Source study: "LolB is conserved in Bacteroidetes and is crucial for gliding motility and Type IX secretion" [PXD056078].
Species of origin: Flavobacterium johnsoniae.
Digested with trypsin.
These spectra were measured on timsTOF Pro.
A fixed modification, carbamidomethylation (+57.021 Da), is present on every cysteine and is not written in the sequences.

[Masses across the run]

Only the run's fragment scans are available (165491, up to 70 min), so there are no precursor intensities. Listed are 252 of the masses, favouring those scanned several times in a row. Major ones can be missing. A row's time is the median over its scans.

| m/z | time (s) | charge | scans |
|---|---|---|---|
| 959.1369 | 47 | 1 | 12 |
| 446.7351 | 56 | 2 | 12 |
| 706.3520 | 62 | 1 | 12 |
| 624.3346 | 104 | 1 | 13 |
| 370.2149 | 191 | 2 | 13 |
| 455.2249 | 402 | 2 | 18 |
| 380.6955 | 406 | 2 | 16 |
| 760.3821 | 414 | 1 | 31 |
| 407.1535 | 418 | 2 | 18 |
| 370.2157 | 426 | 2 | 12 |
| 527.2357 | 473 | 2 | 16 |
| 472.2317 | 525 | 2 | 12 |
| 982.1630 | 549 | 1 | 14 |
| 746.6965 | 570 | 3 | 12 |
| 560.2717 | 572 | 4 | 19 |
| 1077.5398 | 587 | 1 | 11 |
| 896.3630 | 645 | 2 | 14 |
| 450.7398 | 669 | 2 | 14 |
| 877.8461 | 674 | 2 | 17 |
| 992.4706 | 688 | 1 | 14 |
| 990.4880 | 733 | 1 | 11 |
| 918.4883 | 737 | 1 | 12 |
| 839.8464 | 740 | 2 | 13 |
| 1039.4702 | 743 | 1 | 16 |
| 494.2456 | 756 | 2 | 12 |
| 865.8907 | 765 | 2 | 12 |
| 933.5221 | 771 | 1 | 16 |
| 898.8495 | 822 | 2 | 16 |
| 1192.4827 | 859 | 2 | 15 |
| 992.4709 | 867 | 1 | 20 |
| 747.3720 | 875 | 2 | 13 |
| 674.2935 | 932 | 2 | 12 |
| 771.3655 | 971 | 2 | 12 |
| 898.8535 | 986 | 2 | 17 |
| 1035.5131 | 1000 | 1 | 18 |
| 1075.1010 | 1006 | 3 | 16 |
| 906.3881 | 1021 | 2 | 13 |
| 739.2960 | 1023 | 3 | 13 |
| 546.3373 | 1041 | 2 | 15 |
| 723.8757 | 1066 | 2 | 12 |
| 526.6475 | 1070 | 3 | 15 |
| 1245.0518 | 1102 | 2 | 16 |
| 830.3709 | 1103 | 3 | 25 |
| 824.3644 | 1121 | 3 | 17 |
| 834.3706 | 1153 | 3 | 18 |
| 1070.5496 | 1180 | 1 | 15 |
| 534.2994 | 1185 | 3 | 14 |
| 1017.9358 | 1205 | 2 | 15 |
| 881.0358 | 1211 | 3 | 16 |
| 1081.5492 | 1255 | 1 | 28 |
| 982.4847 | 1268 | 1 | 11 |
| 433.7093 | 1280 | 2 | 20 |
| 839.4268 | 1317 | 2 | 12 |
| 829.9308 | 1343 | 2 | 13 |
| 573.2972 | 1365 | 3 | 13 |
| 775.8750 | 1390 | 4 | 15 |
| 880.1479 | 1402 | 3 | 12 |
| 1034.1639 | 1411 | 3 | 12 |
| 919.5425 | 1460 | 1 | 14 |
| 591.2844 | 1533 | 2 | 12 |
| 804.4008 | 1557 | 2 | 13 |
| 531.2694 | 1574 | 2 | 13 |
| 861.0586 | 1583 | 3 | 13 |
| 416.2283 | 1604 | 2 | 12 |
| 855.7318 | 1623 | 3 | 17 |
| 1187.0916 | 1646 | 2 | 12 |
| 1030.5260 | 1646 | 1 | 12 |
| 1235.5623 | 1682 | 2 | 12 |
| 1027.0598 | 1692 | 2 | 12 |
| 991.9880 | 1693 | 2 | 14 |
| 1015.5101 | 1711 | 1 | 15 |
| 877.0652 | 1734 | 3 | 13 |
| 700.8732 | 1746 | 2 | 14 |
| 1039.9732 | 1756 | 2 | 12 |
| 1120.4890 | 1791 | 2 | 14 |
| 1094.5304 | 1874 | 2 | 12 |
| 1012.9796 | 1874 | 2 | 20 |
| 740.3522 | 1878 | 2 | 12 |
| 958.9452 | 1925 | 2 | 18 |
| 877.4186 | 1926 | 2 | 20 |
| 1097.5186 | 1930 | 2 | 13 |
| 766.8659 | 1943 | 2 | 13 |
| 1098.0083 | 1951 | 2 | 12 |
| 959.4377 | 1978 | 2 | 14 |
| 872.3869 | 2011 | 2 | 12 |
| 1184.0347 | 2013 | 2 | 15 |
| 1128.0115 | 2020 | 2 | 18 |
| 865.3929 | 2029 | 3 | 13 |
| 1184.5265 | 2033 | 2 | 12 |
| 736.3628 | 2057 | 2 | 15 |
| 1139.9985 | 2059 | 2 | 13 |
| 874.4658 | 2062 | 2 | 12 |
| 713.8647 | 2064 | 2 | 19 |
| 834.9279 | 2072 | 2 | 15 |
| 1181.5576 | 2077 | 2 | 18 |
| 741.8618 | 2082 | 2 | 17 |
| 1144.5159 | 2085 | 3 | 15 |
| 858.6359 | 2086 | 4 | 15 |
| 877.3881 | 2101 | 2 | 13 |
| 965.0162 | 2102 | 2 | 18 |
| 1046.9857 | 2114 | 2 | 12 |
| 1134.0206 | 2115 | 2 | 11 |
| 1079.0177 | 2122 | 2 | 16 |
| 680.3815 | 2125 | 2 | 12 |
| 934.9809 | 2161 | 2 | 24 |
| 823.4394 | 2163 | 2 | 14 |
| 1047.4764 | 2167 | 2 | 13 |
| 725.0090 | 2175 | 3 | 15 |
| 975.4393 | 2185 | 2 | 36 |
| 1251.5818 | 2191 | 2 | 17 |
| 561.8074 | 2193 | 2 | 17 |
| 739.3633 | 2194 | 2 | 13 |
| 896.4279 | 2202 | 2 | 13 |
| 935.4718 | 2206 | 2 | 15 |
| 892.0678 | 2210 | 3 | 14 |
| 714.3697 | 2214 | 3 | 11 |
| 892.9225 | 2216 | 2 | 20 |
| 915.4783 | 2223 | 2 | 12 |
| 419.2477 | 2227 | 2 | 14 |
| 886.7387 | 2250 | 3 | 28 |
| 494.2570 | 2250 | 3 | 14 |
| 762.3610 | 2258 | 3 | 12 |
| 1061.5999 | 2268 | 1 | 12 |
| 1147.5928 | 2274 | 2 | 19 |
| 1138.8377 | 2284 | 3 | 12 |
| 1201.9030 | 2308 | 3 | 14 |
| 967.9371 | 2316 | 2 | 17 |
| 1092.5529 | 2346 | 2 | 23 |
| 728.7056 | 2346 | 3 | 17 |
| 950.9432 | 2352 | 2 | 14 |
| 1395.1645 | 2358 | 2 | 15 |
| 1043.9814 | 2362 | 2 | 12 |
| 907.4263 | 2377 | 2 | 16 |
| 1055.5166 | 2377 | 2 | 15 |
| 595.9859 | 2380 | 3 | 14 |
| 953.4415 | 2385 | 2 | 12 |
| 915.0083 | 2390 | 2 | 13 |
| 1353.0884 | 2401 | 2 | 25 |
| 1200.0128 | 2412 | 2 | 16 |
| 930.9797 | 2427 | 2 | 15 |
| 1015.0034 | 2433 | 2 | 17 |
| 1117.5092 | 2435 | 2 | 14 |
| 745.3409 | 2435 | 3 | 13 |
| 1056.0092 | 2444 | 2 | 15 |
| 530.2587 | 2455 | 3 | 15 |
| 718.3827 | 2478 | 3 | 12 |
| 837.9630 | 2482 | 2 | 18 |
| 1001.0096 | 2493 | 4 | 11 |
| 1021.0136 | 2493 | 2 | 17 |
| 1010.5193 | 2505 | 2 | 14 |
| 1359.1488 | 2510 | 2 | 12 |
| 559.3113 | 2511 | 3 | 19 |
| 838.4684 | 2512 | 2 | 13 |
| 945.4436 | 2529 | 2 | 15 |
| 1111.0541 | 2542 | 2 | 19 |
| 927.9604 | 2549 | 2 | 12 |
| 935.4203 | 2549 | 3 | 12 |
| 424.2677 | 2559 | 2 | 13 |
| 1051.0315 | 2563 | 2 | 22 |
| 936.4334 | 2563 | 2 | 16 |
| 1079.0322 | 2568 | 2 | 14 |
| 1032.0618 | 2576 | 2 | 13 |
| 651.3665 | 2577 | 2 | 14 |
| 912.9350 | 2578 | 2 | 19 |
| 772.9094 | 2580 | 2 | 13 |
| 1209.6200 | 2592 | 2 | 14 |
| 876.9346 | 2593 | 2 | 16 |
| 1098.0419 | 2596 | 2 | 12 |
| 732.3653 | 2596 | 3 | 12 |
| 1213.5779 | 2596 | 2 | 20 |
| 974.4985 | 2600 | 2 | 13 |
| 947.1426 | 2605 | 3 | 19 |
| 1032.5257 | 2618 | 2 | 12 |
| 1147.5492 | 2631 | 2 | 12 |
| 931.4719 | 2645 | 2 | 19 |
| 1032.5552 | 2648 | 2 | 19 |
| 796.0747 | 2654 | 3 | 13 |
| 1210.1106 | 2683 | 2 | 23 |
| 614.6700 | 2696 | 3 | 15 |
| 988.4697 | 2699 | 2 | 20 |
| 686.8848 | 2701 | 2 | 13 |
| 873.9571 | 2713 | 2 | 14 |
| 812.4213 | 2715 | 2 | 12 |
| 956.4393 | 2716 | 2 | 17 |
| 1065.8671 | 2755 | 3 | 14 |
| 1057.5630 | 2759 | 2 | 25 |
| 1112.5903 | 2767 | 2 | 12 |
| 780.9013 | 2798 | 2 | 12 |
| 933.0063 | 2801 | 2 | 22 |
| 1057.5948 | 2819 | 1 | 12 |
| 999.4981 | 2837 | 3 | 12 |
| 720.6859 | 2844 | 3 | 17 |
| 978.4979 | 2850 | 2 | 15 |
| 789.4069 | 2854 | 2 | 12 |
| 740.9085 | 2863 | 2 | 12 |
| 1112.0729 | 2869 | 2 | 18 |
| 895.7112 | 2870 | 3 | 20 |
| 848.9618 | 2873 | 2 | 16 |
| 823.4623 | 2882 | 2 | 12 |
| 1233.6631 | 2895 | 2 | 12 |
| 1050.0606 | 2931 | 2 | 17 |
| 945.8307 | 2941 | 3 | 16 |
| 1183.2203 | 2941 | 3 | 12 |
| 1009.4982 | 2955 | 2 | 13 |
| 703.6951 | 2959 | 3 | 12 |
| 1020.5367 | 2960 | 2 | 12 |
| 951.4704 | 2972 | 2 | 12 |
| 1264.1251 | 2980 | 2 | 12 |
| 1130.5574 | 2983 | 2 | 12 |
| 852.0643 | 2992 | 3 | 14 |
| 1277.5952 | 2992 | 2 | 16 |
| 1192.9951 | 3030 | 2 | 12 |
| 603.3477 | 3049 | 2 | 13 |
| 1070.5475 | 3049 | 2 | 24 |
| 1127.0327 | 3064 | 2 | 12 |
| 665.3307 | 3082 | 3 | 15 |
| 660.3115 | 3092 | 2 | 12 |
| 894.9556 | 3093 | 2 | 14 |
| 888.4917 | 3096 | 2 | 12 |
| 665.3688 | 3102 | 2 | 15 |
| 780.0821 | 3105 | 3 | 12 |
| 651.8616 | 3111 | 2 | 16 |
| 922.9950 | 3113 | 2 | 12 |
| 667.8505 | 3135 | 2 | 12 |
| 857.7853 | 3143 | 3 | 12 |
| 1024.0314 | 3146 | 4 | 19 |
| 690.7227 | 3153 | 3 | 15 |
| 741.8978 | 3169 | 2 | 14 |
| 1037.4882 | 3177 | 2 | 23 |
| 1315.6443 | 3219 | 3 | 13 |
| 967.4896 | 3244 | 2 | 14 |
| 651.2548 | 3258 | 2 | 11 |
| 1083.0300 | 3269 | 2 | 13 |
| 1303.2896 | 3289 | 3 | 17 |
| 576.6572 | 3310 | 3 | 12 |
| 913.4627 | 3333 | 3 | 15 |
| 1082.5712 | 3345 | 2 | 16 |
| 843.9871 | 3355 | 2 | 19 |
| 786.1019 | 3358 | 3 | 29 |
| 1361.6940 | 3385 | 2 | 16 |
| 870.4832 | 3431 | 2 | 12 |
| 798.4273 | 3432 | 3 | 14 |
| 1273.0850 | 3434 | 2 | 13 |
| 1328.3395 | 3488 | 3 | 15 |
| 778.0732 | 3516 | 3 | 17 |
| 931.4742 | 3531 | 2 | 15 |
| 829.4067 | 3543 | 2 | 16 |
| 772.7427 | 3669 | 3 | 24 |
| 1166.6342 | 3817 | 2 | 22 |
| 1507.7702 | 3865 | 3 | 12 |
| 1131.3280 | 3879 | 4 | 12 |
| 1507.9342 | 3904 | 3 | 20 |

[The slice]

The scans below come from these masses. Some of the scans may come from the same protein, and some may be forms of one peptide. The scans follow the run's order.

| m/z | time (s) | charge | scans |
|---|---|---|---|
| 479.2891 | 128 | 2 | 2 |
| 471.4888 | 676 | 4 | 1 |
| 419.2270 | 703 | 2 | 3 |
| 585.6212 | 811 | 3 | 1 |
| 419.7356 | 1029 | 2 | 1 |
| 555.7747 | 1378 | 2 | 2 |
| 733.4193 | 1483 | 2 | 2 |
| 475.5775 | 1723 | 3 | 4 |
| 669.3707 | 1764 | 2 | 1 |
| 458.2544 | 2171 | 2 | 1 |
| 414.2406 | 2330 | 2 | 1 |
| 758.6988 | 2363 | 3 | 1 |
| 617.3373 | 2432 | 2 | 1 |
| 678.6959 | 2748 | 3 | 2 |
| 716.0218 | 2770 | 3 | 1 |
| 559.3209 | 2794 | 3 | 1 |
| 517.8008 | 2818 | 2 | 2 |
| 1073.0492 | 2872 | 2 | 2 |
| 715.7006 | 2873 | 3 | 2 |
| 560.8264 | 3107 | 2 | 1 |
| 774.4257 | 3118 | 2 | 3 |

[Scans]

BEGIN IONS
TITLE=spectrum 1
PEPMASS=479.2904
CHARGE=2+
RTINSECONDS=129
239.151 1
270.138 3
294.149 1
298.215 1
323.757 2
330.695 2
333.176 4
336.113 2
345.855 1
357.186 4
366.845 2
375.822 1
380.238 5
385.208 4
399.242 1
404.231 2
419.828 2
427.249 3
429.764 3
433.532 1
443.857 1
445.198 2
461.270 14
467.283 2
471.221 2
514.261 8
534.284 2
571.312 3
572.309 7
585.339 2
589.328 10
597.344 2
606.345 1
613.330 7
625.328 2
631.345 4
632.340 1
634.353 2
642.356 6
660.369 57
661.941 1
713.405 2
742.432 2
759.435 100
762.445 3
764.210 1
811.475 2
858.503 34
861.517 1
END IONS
Best hit: VVVAQKGEK
P(correct): 0.99
Protein: TonB-dependent receptor (Fjoh_3901, A5FD15)
Annotation: 333.176 y3, 461.270 y4, 589.328 y5, 660.369 y6, 759.435 y7, 858.503 y8, 429.764 y8^2+, 298.215 b3, 811.475 b8, 571.312 y5-H2O, 572.309 y5-NH3, 642.356 y6-H2O

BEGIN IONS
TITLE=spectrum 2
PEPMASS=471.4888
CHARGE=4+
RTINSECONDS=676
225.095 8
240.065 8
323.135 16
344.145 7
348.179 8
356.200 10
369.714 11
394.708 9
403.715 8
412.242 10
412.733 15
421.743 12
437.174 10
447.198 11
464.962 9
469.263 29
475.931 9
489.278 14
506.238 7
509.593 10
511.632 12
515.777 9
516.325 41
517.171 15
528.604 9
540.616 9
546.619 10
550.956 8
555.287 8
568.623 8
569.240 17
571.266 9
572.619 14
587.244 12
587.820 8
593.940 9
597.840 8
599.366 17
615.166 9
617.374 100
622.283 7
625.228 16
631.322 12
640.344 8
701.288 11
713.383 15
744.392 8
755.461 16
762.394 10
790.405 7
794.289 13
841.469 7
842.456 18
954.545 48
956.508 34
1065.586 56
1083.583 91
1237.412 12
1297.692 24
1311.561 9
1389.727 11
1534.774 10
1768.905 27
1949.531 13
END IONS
Best hit: NDNNKDVELSHTVNRK
P(correct): 0.99
Protein: TonB-dependent receptor (Fjoh_3901, A5FD15)
Annotation: 516.325 y4, 617.374 y5, 841.469 y7, 954.545 y8, 1083.583 y9, 1297.692 y11, 713.383 y12^2+, 475.931 y12^3+, 1768.905 y15, 701.288 b6, 599.366 y5-H2O, 469.263 y8-NH3^2+, 1065.586 y9-H2O, 640.344 y11-H2O^2+, 569.240 b5-NH3, 344.145 internal DVE

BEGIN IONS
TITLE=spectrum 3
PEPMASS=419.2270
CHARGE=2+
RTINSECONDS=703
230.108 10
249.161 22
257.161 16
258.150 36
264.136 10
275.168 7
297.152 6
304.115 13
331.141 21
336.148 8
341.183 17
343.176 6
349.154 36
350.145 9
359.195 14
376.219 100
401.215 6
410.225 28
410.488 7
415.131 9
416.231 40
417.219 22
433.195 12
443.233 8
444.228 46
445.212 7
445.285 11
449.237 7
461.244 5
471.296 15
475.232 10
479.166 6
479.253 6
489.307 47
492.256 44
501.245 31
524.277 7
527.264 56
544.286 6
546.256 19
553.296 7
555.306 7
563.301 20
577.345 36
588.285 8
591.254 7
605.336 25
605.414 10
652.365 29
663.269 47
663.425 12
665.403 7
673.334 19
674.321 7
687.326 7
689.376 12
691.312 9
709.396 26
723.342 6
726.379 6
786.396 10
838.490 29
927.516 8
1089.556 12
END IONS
Best hit: QGYITQK
P(correct): 0.99
Protein: TonB-dependent receptor (Fjoh_3901, A5FD15)
Annotation: 275.168 y2, 376.219 y3, 489.307 y4, 652.365 y5, 709.396 y6, 349.154 b3, 257.161 y2-H2O, 258.150 y2-NH3, 359.195 y3-NH3, 471.296 y4-H2O, 331.141 b3-H2O, 444.228 b4-H2O, 445.212 b4-NH3, 546.256 b5-NH3, 673.334 b6-H2O, 674.321 b6-NH3, 410.225 precursor-H2O^2+

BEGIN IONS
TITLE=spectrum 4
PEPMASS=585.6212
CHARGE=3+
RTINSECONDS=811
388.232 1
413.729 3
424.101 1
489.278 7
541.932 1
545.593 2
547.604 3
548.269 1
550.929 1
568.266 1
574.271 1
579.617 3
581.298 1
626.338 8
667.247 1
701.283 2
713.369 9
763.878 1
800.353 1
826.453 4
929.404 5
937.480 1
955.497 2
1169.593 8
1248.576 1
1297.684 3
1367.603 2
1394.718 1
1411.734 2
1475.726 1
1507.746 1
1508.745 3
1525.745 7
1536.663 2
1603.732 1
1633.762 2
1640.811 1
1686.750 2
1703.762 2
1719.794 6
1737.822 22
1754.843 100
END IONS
Compared with scan 2, this peptide measures about 128.08 Da lighter. The peaks in common include scan 2's b6. Moved by the same mass: that scan's y4 to 388.232 (y3 here), y5 to 489.278 (y4 here), y7 to 713.369 (y6 here), y8 to 826.453 (y7 here), y9 to 955.497 (y8 here).
Best hit: NDNNKDVELSHTVNR
P(correct): 0.99
Protein: TonB-dependent receptor (Fjoh_3901, A5FD15)
Annotation: 388.232 y3, 489.278 y4, 626.338 y5, 713.369 y6, 826.453 y7, 413.729 y7^2+, 955.497 y8, 1169.593 y10, 1297.684 y11, 1411.734 y12, 1640.811 y14, 547.604 y14^3+, 701.283 b6, 800.353 b7, 929.404 b8, 1367.603 b12, 937.480 y8-H2O, 1394.718 y12-NH3, 1507.746 y13-H2O, 1508.745 y13-NH3, 1248.576 b11-H2O, 579.617 precursor-H2O^3+, 1754.843 precursor

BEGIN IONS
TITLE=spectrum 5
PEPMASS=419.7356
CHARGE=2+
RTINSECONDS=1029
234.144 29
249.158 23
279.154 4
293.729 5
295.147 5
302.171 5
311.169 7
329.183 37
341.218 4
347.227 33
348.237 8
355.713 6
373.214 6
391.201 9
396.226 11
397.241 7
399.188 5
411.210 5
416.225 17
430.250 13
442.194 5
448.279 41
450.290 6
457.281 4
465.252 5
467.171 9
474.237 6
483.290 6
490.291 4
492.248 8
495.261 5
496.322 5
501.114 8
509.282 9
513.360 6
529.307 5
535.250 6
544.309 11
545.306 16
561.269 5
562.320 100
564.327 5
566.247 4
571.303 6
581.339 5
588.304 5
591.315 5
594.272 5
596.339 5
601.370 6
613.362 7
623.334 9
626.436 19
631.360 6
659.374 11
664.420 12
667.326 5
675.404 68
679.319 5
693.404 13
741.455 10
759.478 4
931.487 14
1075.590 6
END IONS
Best hit: YLNTISK
P(correct): 0.99
Protein: TonB-dependent receptor (Fjoh_3901, A5FD15)
Annotation: 234.144 y2, 347.227 y3, 448.279 y4, 562.320 y5, 675.404 y6, 391.201 b3, 492.248 b4, 544.309 y5-H2O, 474.237 b4-H2O, 588.304 b5-NH3, 249.158 a2, 302.171 internal TIS, 311.169 internal LNT-H2O, 329.183 internal LNT

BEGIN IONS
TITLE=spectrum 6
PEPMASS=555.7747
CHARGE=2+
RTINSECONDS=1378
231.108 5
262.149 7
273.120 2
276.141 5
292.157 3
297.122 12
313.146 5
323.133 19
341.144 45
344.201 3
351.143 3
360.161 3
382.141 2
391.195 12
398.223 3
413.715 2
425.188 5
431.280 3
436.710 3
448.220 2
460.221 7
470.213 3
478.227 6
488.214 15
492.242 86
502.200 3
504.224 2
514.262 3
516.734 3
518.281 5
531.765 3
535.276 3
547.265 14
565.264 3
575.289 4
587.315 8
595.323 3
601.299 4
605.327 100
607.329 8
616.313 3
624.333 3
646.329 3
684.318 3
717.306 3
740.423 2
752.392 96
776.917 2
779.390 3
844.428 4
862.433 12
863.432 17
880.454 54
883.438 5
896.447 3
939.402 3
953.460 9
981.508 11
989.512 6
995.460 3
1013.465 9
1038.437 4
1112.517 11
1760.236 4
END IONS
Best hit: ETQFLTESR
P(correct): 0.99
Protein: TonB-dependent receptor (Fjoh_3901, A5FD15)
Annotation: 262.149 y2, 391.195 y3, 492.242 y4, 605.327 y5, 752.392 y6, 880.454 y7, 981.508 y8, 587.315 y5-H2O, 862.433 y7-H2O, 863.432 y7-NH3, 341.144 b3-H2O, 488.214 b4-H2O, 601.299 b5-H2O, 547.265 precursor-NH3^2+

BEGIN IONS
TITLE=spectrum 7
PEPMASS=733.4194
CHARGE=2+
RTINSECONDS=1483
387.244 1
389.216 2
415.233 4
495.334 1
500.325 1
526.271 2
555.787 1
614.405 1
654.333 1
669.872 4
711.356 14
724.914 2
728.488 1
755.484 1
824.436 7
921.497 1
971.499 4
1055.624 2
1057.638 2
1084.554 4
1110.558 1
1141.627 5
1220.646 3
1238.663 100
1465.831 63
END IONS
Best hit: KVPGLFIGQHAGGGK
P(correct): 0.99
Protein: TonB-dependent receptor (Fjoh_3901, A5FD15)
Annotation: 389.216 y5, 526.271 y6, 654.333 y7, 711.356 y8, 824.436 y9, 971.499 y10, 1141.627 y12, 1238.663 y13, 495.334 b5, 755.484 b7, 724.914 precursor-NH3^2+, 1465.831 precursor, 415.233 internal PGLF

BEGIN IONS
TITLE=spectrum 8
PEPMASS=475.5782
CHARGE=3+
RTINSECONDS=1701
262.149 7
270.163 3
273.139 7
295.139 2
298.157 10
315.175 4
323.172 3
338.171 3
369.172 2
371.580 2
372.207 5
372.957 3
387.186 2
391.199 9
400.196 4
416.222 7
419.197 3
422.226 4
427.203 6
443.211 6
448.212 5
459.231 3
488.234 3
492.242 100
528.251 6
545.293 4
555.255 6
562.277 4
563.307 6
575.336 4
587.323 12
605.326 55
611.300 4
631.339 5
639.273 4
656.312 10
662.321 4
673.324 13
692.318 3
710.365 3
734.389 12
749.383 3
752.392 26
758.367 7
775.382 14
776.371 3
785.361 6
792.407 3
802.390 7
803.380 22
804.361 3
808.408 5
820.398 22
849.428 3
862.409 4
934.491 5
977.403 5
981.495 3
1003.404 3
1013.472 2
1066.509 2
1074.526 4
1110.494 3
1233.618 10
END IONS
Against scan 6, the neutral mass is about 314.18 Da heavier. Recurring here: scan 6's y2, y3, y4, y5, y6 and y8.
Best hit: WKETQFLTESR
P(correct): 0.99
Protein: TonB-dependent receptor (Fjoh_3901, A5FD15)
Annotation: 262.149 y2, 391.199 y3, 492.242 y4, 605.326 y5, 752.392 y6, 981.495 y8, 273.139 b4^2+, 673.324 b5, 820.398 b6, 587.323 y5-H2O, 734.389 y6-H2O, 611.300 y10-NH3^2+, 298.157 b2-NH3, 427.203 b3-NH3, 528.251 b4-NH3, 656.312 b5-NH3, 802.390 b6-H2O, 803.380 b6-NH3, 416.222 a3, 792.407 a6

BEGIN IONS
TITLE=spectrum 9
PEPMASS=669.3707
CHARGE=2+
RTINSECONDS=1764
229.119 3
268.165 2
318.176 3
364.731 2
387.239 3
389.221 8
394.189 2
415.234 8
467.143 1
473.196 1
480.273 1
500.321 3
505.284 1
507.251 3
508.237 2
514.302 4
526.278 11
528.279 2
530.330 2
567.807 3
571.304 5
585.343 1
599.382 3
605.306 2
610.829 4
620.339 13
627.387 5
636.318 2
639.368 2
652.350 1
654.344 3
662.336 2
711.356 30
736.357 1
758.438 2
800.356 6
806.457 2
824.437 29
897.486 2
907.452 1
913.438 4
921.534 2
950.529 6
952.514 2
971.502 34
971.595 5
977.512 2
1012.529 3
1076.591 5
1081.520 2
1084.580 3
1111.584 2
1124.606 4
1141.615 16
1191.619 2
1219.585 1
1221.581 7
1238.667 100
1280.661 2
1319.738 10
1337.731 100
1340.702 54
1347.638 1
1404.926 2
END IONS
Relative to scan 7, the neutral mass is about 128.10 Da lighter. Shared peaks include scan 7's y5, y6, y7, y8, y9, y10, y12 and y13. Moved by the same mass: scan 7's b7 to 627.387 (b6 here).
Best hit: VPGLFIGQHAGGGK
P(correct): 0.99
Protein: TonB-dependent receptor (Fjoh_3901, A5FD15)
Annotation: 318.176 y4, 389.221 y5, 526.278 y6, 654.344 y7, 711.356 y8, 824.437 y9, 971.502 y10, 1084.580 y11, 1141.615 y12, 571.304 y12^2+, 1238.667 y13, 514.302 b5, 627.387 b6, 567.807 b12^2+, 1191.619 b13, 1124.606 y12-NH3, 1337.731 precursor, 268.165 internal PGL, 415.234 internal PGLF, 585.343 internal PGLFIG

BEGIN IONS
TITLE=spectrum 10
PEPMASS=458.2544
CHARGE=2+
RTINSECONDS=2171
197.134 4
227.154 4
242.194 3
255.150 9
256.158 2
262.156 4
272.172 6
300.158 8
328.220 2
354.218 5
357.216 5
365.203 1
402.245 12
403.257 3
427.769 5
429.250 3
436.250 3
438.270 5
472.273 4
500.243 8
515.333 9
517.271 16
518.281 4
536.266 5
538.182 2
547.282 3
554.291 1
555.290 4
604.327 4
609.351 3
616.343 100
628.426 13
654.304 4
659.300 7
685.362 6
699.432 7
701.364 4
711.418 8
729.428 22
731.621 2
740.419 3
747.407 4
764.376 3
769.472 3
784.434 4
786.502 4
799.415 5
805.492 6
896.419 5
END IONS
Best hit: WLVN(+0.98)GGLR
P(correct): 0.99
Protein: TonB-dependent receptor (Fjoh_3901, A5FD15)
Annotation: 402.245 y4, 517.271 y5, 616.343 y6, 729.428 y7, 500.243 y5-NH3, 300.158 y6-NH3^2+, 272.172 a2

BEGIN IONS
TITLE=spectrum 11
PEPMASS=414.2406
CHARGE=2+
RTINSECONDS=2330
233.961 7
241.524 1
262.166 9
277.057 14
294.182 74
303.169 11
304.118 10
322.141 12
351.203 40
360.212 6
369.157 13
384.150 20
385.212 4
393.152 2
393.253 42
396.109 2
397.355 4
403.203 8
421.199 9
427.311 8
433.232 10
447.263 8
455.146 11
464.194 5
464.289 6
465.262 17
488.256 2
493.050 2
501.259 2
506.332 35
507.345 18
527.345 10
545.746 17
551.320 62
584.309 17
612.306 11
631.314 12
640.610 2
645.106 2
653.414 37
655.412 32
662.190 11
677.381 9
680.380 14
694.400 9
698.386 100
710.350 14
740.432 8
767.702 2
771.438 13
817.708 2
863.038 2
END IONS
Best hit: SSFLVFK
P(correct): 0.99
Protein: Two component transcriptional regulator, LytTR family (SAMN05444388_11852, A0A1M5VMH0)
Annotation: 294.182 y2, 393.253 y3, 506.332 y4, 653.414 y5, 740.432 y6, 322.141 b3, 447.263 internal SFLV
Probable co-eluting peptide: MFSIGFK, charge 2, m/z 415.22; its peaks: 351.203 y3, 464.289 y4, 551.320 y5, 698.386 y6

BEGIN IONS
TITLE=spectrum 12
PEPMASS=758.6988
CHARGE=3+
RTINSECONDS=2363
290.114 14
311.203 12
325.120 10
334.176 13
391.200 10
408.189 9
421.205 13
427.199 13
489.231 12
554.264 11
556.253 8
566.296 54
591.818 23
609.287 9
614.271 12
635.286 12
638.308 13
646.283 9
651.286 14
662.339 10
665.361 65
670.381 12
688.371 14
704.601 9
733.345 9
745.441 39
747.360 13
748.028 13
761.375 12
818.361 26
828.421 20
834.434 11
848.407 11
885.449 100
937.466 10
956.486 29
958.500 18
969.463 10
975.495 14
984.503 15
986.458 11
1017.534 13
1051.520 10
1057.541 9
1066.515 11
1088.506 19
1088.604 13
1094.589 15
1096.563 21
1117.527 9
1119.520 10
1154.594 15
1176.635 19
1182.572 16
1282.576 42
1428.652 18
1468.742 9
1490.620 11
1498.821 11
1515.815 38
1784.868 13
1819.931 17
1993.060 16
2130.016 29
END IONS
Best hit: GSYFVDKGDFTTAGYVGFNTK
P(correct): 0.90
Protein: TonB-dependent receptor (Fjoh_3901, A5FD15)
Annotation: 566.296 y5, 665.361 y6, 828.421 y7, 885.449 y8, 956.486 y9, 1057.541 y10, 2130.016 y19, 554.264 b5, 609.287 b11^2+, 290.114 b3-H2O, 651.286 b6-H2O, 1428.652 b14-H2O, 391.200 internal AGYV

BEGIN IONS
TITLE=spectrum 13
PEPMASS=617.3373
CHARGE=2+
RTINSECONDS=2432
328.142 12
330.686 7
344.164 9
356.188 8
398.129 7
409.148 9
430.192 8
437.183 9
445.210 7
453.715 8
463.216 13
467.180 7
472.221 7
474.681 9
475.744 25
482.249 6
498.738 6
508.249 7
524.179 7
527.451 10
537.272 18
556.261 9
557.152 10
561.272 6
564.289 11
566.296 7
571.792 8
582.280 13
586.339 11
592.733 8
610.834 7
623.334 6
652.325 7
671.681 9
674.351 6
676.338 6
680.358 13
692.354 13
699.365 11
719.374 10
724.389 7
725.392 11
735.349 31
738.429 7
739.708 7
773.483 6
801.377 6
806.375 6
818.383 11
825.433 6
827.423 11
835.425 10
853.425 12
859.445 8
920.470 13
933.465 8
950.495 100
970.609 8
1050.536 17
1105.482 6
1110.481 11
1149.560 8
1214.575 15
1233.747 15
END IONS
Best hit: ALVPETDFLTK
P(correct): 0.90
Protein: Histidyl-tRNA synthetase (Fjoh_3479, A5FE74)
Annotation: 623.334 y5, 724.389 y6, 853.425 y7, 950.495 y8, 475.744 y8^2+, 835.425 y7-H2O, 933.465 y8-NH3

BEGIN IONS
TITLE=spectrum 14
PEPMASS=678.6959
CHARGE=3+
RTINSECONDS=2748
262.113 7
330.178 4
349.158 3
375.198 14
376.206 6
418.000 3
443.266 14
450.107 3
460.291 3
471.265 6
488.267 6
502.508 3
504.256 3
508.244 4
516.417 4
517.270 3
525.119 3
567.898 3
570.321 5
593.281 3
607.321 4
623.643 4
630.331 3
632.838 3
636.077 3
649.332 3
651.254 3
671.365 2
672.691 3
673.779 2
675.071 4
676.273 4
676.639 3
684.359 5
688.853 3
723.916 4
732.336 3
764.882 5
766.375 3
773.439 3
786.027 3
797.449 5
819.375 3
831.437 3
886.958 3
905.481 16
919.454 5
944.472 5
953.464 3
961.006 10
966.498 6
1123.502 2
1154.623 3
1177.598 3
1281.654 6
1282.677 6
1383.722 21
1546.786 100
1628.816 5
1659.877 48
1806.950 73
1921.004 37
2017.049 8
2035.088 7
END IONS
Best hit: LNFLYTQNDKINYFLK
P(correct): 0.99
Protein: TonB-dependent receptor (Fjoh_3901, A5FD15)
Annotation: 570.321 y4, 684.359 y5, 797.449 y6, 1154.623 y9, 1282.677 y10, 1383.722 y11, 1546.786 y12, 1659.877 y13, 1806.950 y14, 1921.004 y15, 961.006 y15^2+, 375.198 b3, 944.472 b15^2+, 632.838 y10-H2O^2+, 764.882 y12-H2O^2+, 471.265 b4-NH3, 672.691 precursor-H2O^3+

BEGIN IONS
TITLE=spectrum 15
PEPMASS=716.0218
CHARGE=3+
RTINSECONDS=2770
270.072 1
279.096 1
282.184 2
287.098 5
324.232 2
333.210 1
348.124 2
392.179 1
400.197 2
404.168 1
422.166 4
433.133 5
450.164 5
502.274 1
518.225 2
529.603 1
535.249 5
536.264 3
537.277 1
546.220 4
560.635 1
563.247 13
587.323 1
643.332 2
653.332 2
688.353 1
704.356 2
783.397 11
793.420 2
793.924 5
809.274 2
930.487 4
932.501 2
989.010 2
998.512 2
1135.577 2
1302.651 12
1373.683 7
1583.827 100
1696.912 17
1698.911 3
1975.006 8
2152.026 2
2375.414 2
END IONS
Best hit: GNDYLPLAPAHTLMN(+0.98)GFSVK
P(correct): 0.75
Protein: TonB-dependent receptor (Fjoh_3901, A5FD15), if the peptide is right
Annotation: 333.210 y3, 1302.651 y12, 1373.683 y13, 1583.827 y15, 1696.912 y16, 930.487 y17^2+, 1975.006 y18, 287.098 b3, 450.164 b4, 563.247 b5, 783.397 y15-H2O^2+, 270.072 b3-NH3, 433.133 b4-NH3, 546.220 b5-NH3, 422.166 a4, 535.249 a5, 279.096 internal DY, 282.184 internal PLA, 392.179 internal DYL

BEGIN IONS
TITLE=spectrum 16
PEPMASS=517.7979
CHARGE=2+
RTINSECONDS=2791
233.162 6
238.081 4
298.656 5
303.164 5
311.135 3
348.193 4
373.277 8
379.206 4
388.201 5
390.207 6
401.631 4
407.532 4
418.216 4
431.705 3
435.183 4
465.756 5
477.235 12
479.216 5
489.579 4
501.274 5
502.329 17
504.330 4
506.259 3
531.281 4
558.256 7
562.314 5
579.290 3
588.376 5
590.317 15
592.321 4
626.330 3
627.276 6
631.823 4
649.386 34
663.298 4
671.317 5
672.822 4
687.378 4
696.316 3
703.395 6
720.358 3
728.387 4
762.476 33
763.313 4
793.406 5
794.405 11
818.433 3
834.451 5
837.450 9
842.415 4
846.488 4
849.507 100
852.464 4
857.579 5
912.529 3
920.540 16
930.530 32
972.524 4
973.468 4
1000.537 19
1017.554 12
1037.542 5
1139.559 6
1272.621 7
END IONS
Best hit: NASIFELIK
P(correct): 0.99
Protein: Histidyl-tRNA synthetase (Fjoh_3479, A5FE74)
Annotation: 373.277 y3, 502.329 y4, 649.386 y5, 762.476 y6, 849.507 y7, 920.540 y8, 348.193 internal SIF, 477.235 internal SIFE

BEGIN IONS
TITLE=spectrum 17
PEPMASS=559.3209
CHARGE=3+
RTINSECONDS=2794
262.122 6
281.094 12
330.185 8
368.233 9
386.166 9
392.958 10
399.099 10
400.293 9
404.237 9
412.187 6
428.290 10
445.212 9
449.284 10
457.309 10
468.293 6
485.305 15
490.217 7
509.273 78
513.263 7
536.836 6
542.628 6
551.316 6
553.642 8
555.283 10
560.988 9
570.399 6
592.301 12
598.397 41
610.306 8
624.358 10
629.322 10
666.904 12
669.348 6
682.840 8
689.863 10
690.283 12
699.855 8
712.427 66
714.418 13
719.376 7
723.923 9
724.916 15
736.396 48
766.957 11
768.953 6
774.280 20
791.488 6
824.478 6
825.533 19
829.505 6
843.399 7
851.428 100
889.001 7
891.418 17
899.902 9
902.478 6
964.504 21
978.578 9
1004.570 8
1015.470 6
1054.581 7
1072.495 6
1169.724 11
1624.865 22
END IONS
Best hit: KVSIGINIDNIFNTK
P(correct): 0.50
Not ruled out: KVSIGLNIDNIFNTK (prob. 0.50)
Leucine and isoleucine cannot be told apart here.
Protein: TonB-dependent receptor (Fjoh_3901, A5FD15)
Annotation, taking the likeliest candidate: 509.273 y4, 736.396 y6, 851.428 y7, 964.504 y8, 428.290 b4, 485.305 b5, 598.397 b6, 712.427 b7, 825.533 b8, 1054.581 b10, 719.376 y6-NH3, 400.293 a4, 570.399 a6, 553.642 precursor-NH3^3+

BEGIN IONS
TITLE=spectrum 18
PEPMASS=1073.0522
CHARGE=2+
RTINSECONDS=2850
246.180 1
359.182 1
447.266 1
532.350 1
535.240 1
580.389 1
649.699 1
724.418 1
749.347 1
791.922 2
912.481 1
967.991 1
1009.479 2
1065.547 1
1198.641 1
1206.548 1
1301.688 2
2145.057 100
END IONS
Best hit: GNDYLPLAPAHTLMNGFSVK
P(correct): 0.60
Protein: TonB-dependent receptor (Fjoh_3901, A5FD15), if the peptide is right
Annotation: 246.180 y2, 1301.688 y12, 791.922 y15^2+

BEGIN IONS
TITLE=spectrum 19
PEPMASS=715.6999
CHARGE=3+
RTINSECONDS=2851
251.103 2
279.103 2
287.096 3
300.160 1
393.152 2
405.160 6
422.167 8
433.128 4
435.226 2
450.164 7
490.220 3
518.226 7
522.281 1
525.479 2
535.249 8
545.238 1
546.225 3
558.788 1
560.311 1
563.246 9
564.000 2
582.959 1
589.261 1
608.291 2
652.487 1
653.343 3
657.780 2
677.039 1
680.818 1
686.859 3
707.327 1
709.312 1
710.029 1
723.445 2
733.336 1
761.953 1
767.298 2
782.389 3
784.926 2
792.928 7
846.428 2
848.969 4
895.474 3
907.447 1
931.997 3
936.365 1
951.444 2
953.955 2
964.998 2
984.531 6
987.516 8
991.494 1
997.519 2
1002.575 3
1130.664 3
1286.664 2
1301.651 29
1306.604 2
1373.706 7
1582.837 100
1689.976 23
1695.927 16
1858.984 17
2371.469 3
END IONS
Best hit: GNDYLPLAPAHTLMNGFSVK
P(correct): 0.90
Protein: TonB-dependent receptor (Fjoh_3901, A5FD15)
Annotation: 782.389 y7, 895.474 y8, 1301.651 y12, 686.859 y13^2+, 1582.837 y15, 1695.927 y16, 1858.984 y17, 987.516 y18^2+, 287.096 b3, 450.164 b4, 563.246 b5, 558.788 y10-NH3^2+, 433.128 b4-NH3, 545.238 b5-H2O, 546.225 b5-NH3, 991.494 b19-NH3^2+, 422.167 a4, 535.249 a5, 710.029 precursor-NH3^3+

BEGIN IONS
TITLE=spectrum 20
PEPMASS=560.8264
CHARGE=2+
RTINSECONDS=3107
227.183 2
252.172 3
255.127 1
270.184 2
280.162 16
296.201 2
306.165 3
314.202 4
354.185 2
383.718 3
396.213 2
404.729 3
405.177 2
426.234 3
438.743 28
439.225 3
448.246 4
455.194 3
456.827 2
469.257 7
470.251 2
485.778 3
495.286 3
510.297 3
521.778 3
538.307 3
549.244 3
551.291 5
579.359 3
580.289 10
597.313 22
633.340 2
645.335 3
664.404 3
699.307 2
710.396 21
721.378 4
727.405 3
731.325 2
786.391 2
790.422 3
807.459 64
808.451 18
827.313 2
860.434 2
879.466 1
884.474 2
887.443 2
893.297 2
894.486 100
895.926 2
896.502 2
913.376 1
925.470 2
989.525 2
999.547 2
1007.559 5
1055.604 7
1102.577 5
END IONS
Best hit: LLSPIQFFR
P(correct): 0.99
Protein: Two component transcriptional regulator, LytTR family (SAMN05444388_11852, A0A1M5VMH0)
Annotation: 469.257 y3, 597.313 y4, 710.396 y5, 807.459 y6, 894.486 y7, 1007.559 y8, 314.202 b3, 580.289 y4-NH3, 790.422 y6-NH3, 438.743 y7-H2O^2+, 439.225 y7-NH3^2+, 495.286 y8-H2O^2+, 296.201 b3-H2O, 426.234 internal SPIQ, 633.340 internal PIQFF

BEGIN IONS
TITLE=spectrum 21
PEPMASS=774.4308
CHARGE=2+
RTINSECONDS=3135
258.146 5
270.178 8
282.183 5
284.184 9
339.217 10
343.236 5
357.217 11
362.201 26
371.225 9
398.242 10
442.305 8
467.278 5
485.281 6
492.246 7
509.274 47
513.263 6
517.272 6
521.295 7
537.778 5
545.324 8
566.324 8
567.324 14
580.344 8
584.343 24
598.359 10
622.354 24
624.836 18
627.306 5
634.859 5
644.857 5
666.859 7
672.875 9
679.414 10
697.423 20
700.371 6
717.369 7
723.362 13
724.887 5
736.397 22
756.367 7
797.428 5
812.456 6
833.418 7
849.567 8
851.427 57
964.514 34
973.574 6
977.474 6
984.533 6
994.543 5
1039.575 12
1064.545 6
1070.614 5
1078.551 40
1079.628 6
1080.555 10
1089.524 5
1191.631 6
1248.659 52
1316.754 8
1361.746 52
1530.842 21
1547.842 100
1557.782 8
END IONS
Best hit: VSIGINIDNIFNTK
P(correct): 0.50
Not ruled out: VSIGLNIDNIFNTK (prob. 0.50)
Leucine and isoleucine cannot be told apart here.
Protein: TonB-dependent receptor (Fjoh_3901, A5FD15)
Annotation, taking the likeliest candidate: 362.201 y3, 509.274 y4, 622.354 y5, 736.397 y6, 851.427 y7, 964.514 y8, 1078.551 y9, 1191.631 y10, 1248.659 y11, 624.836 y11^2+, 1361.746 y12, 724.887 y13^2+, 357.217 b4, 584.343 b6, 697.423 b7, 812.456 b8, 1039.575 b10, 492.246 y4-NH3, 833.418 y7-H2O, 282.183 b3-H2O, 566.324 b6-H2O, 567.324 b6-NH3, 679.414 b7-H2O, 1547.842 precursor, 258.146 internal SIG, 398.242 internal IGIN

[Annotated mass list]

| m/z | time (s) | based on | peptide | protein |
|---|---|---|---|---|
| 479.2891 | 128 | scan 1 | VVVAQKGEK | TonB-dependent receptor (A5FD15) |
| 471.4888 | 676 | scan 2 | NDNNKDVELSHTVNRK | TonB-dependent receptor (A5FD15) |
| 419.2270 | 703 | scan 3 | QGYITQK | TonB-dependent receptor (A5FD15) |
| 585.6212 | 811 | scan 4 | NDNNKDVELSHTVNR | TonB-dependent receptor (A5FD15) |
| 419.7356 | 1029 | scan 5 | YLNTISK | TonB-dependent receptor (A5FD15) |
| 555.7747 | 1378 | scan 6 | ETQFLTESR | TonB-dependent receptor (A5FD15) |
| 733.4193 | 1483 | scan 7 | KVPGLFIGQHAGGGK | TonB-dependent receptor (A5FD15) |
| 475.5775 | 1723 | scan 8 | WKETQFLTESR | TonB-dependent receptor (A5FD15) |
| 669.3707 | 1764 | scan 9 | VPGLFIGQHAGGGK | TonB-dependent receptor (A5FD15) |
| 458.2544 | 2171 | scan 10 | WLVN(+0.98)GGLR | TonB-dependent receptor (A5FD15) |
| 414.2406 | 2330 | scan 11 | SSFLVFK | Two component transcriptional regulator, LytTR family (A0A1M5VMH0) |
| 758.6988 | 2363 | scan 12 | GSYFVDKGDFTTAGYVGFNTK | TonB-dependent receptor (A5FD15) |
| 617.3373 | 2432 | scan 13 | ALVPETDFLTK | Histidyl-tRNA synthetase (A5FE74) |
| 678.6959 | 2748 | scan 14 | LNFLYTQNDKINYFLK | TonB-dependent receptor (A5FD15) |
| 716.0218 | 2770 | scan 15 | GNDYLPLAPAHTLMN(+0.98)GFSVK (uncertain) | TonB-dependent receptor (A5FD15), if the peptide is right |
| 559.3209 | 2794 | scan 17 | KVSIGINIDNIFNTK (I or L uncertain) | TonB-dependent receptor (A5FD15) |
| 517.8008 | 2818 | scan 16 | NASIFELIK | Histidyl-tRNA synthetase (A5FE74) |
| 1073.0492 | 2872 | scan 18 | GNDYLPLAPAHTLMNGFSVK (uncertain) | TonB-dependent receptor (A5FD15), if the peptide is right |
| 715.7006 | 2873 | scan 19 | GNDYLPLAPAHTLMNGFSVK | TonB-dependent receptor (A5FD15) |
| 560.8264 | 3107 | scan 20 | LLSPIQFFR | Two component transcriptional regulator, LytTR family (A0A1M5VMH0) |
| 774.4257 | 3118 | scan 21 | VSIGINIDNIFNTK (I or L uncertain) | TonB-dependent receptor (A5FD15) |

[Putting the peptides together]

- Scans 1, 2, 3, 4, 5, 6, 7, 8, 9, 10, 12, 14, 17, 19 and 21: 15 peptides of TonB-dependent receptor (Fjoh_3901, A5FD15). These scans cover residues 71-77, 108-114, 131-145, 201-221, 416-431, 460-467, 497-512, 524-532, 618-637 and 680-705 of its 734 residues. Scans 15 and 18 may belong here too.
- Scans 11 and 20: 2 peptides of Two component transcriptional regulator, LytTR family (SAMN05444388_11852, A0A1M5VMH0). These scans cover residues 145-151 and 195-203 of its 255 residues.
- Scans 13 and 16: 2 peptides of Histidyl-tRNA synthetase (Fjoh_3479, A5FE74). These scans cover residues 90-100 and 129-137 of its 157 residues.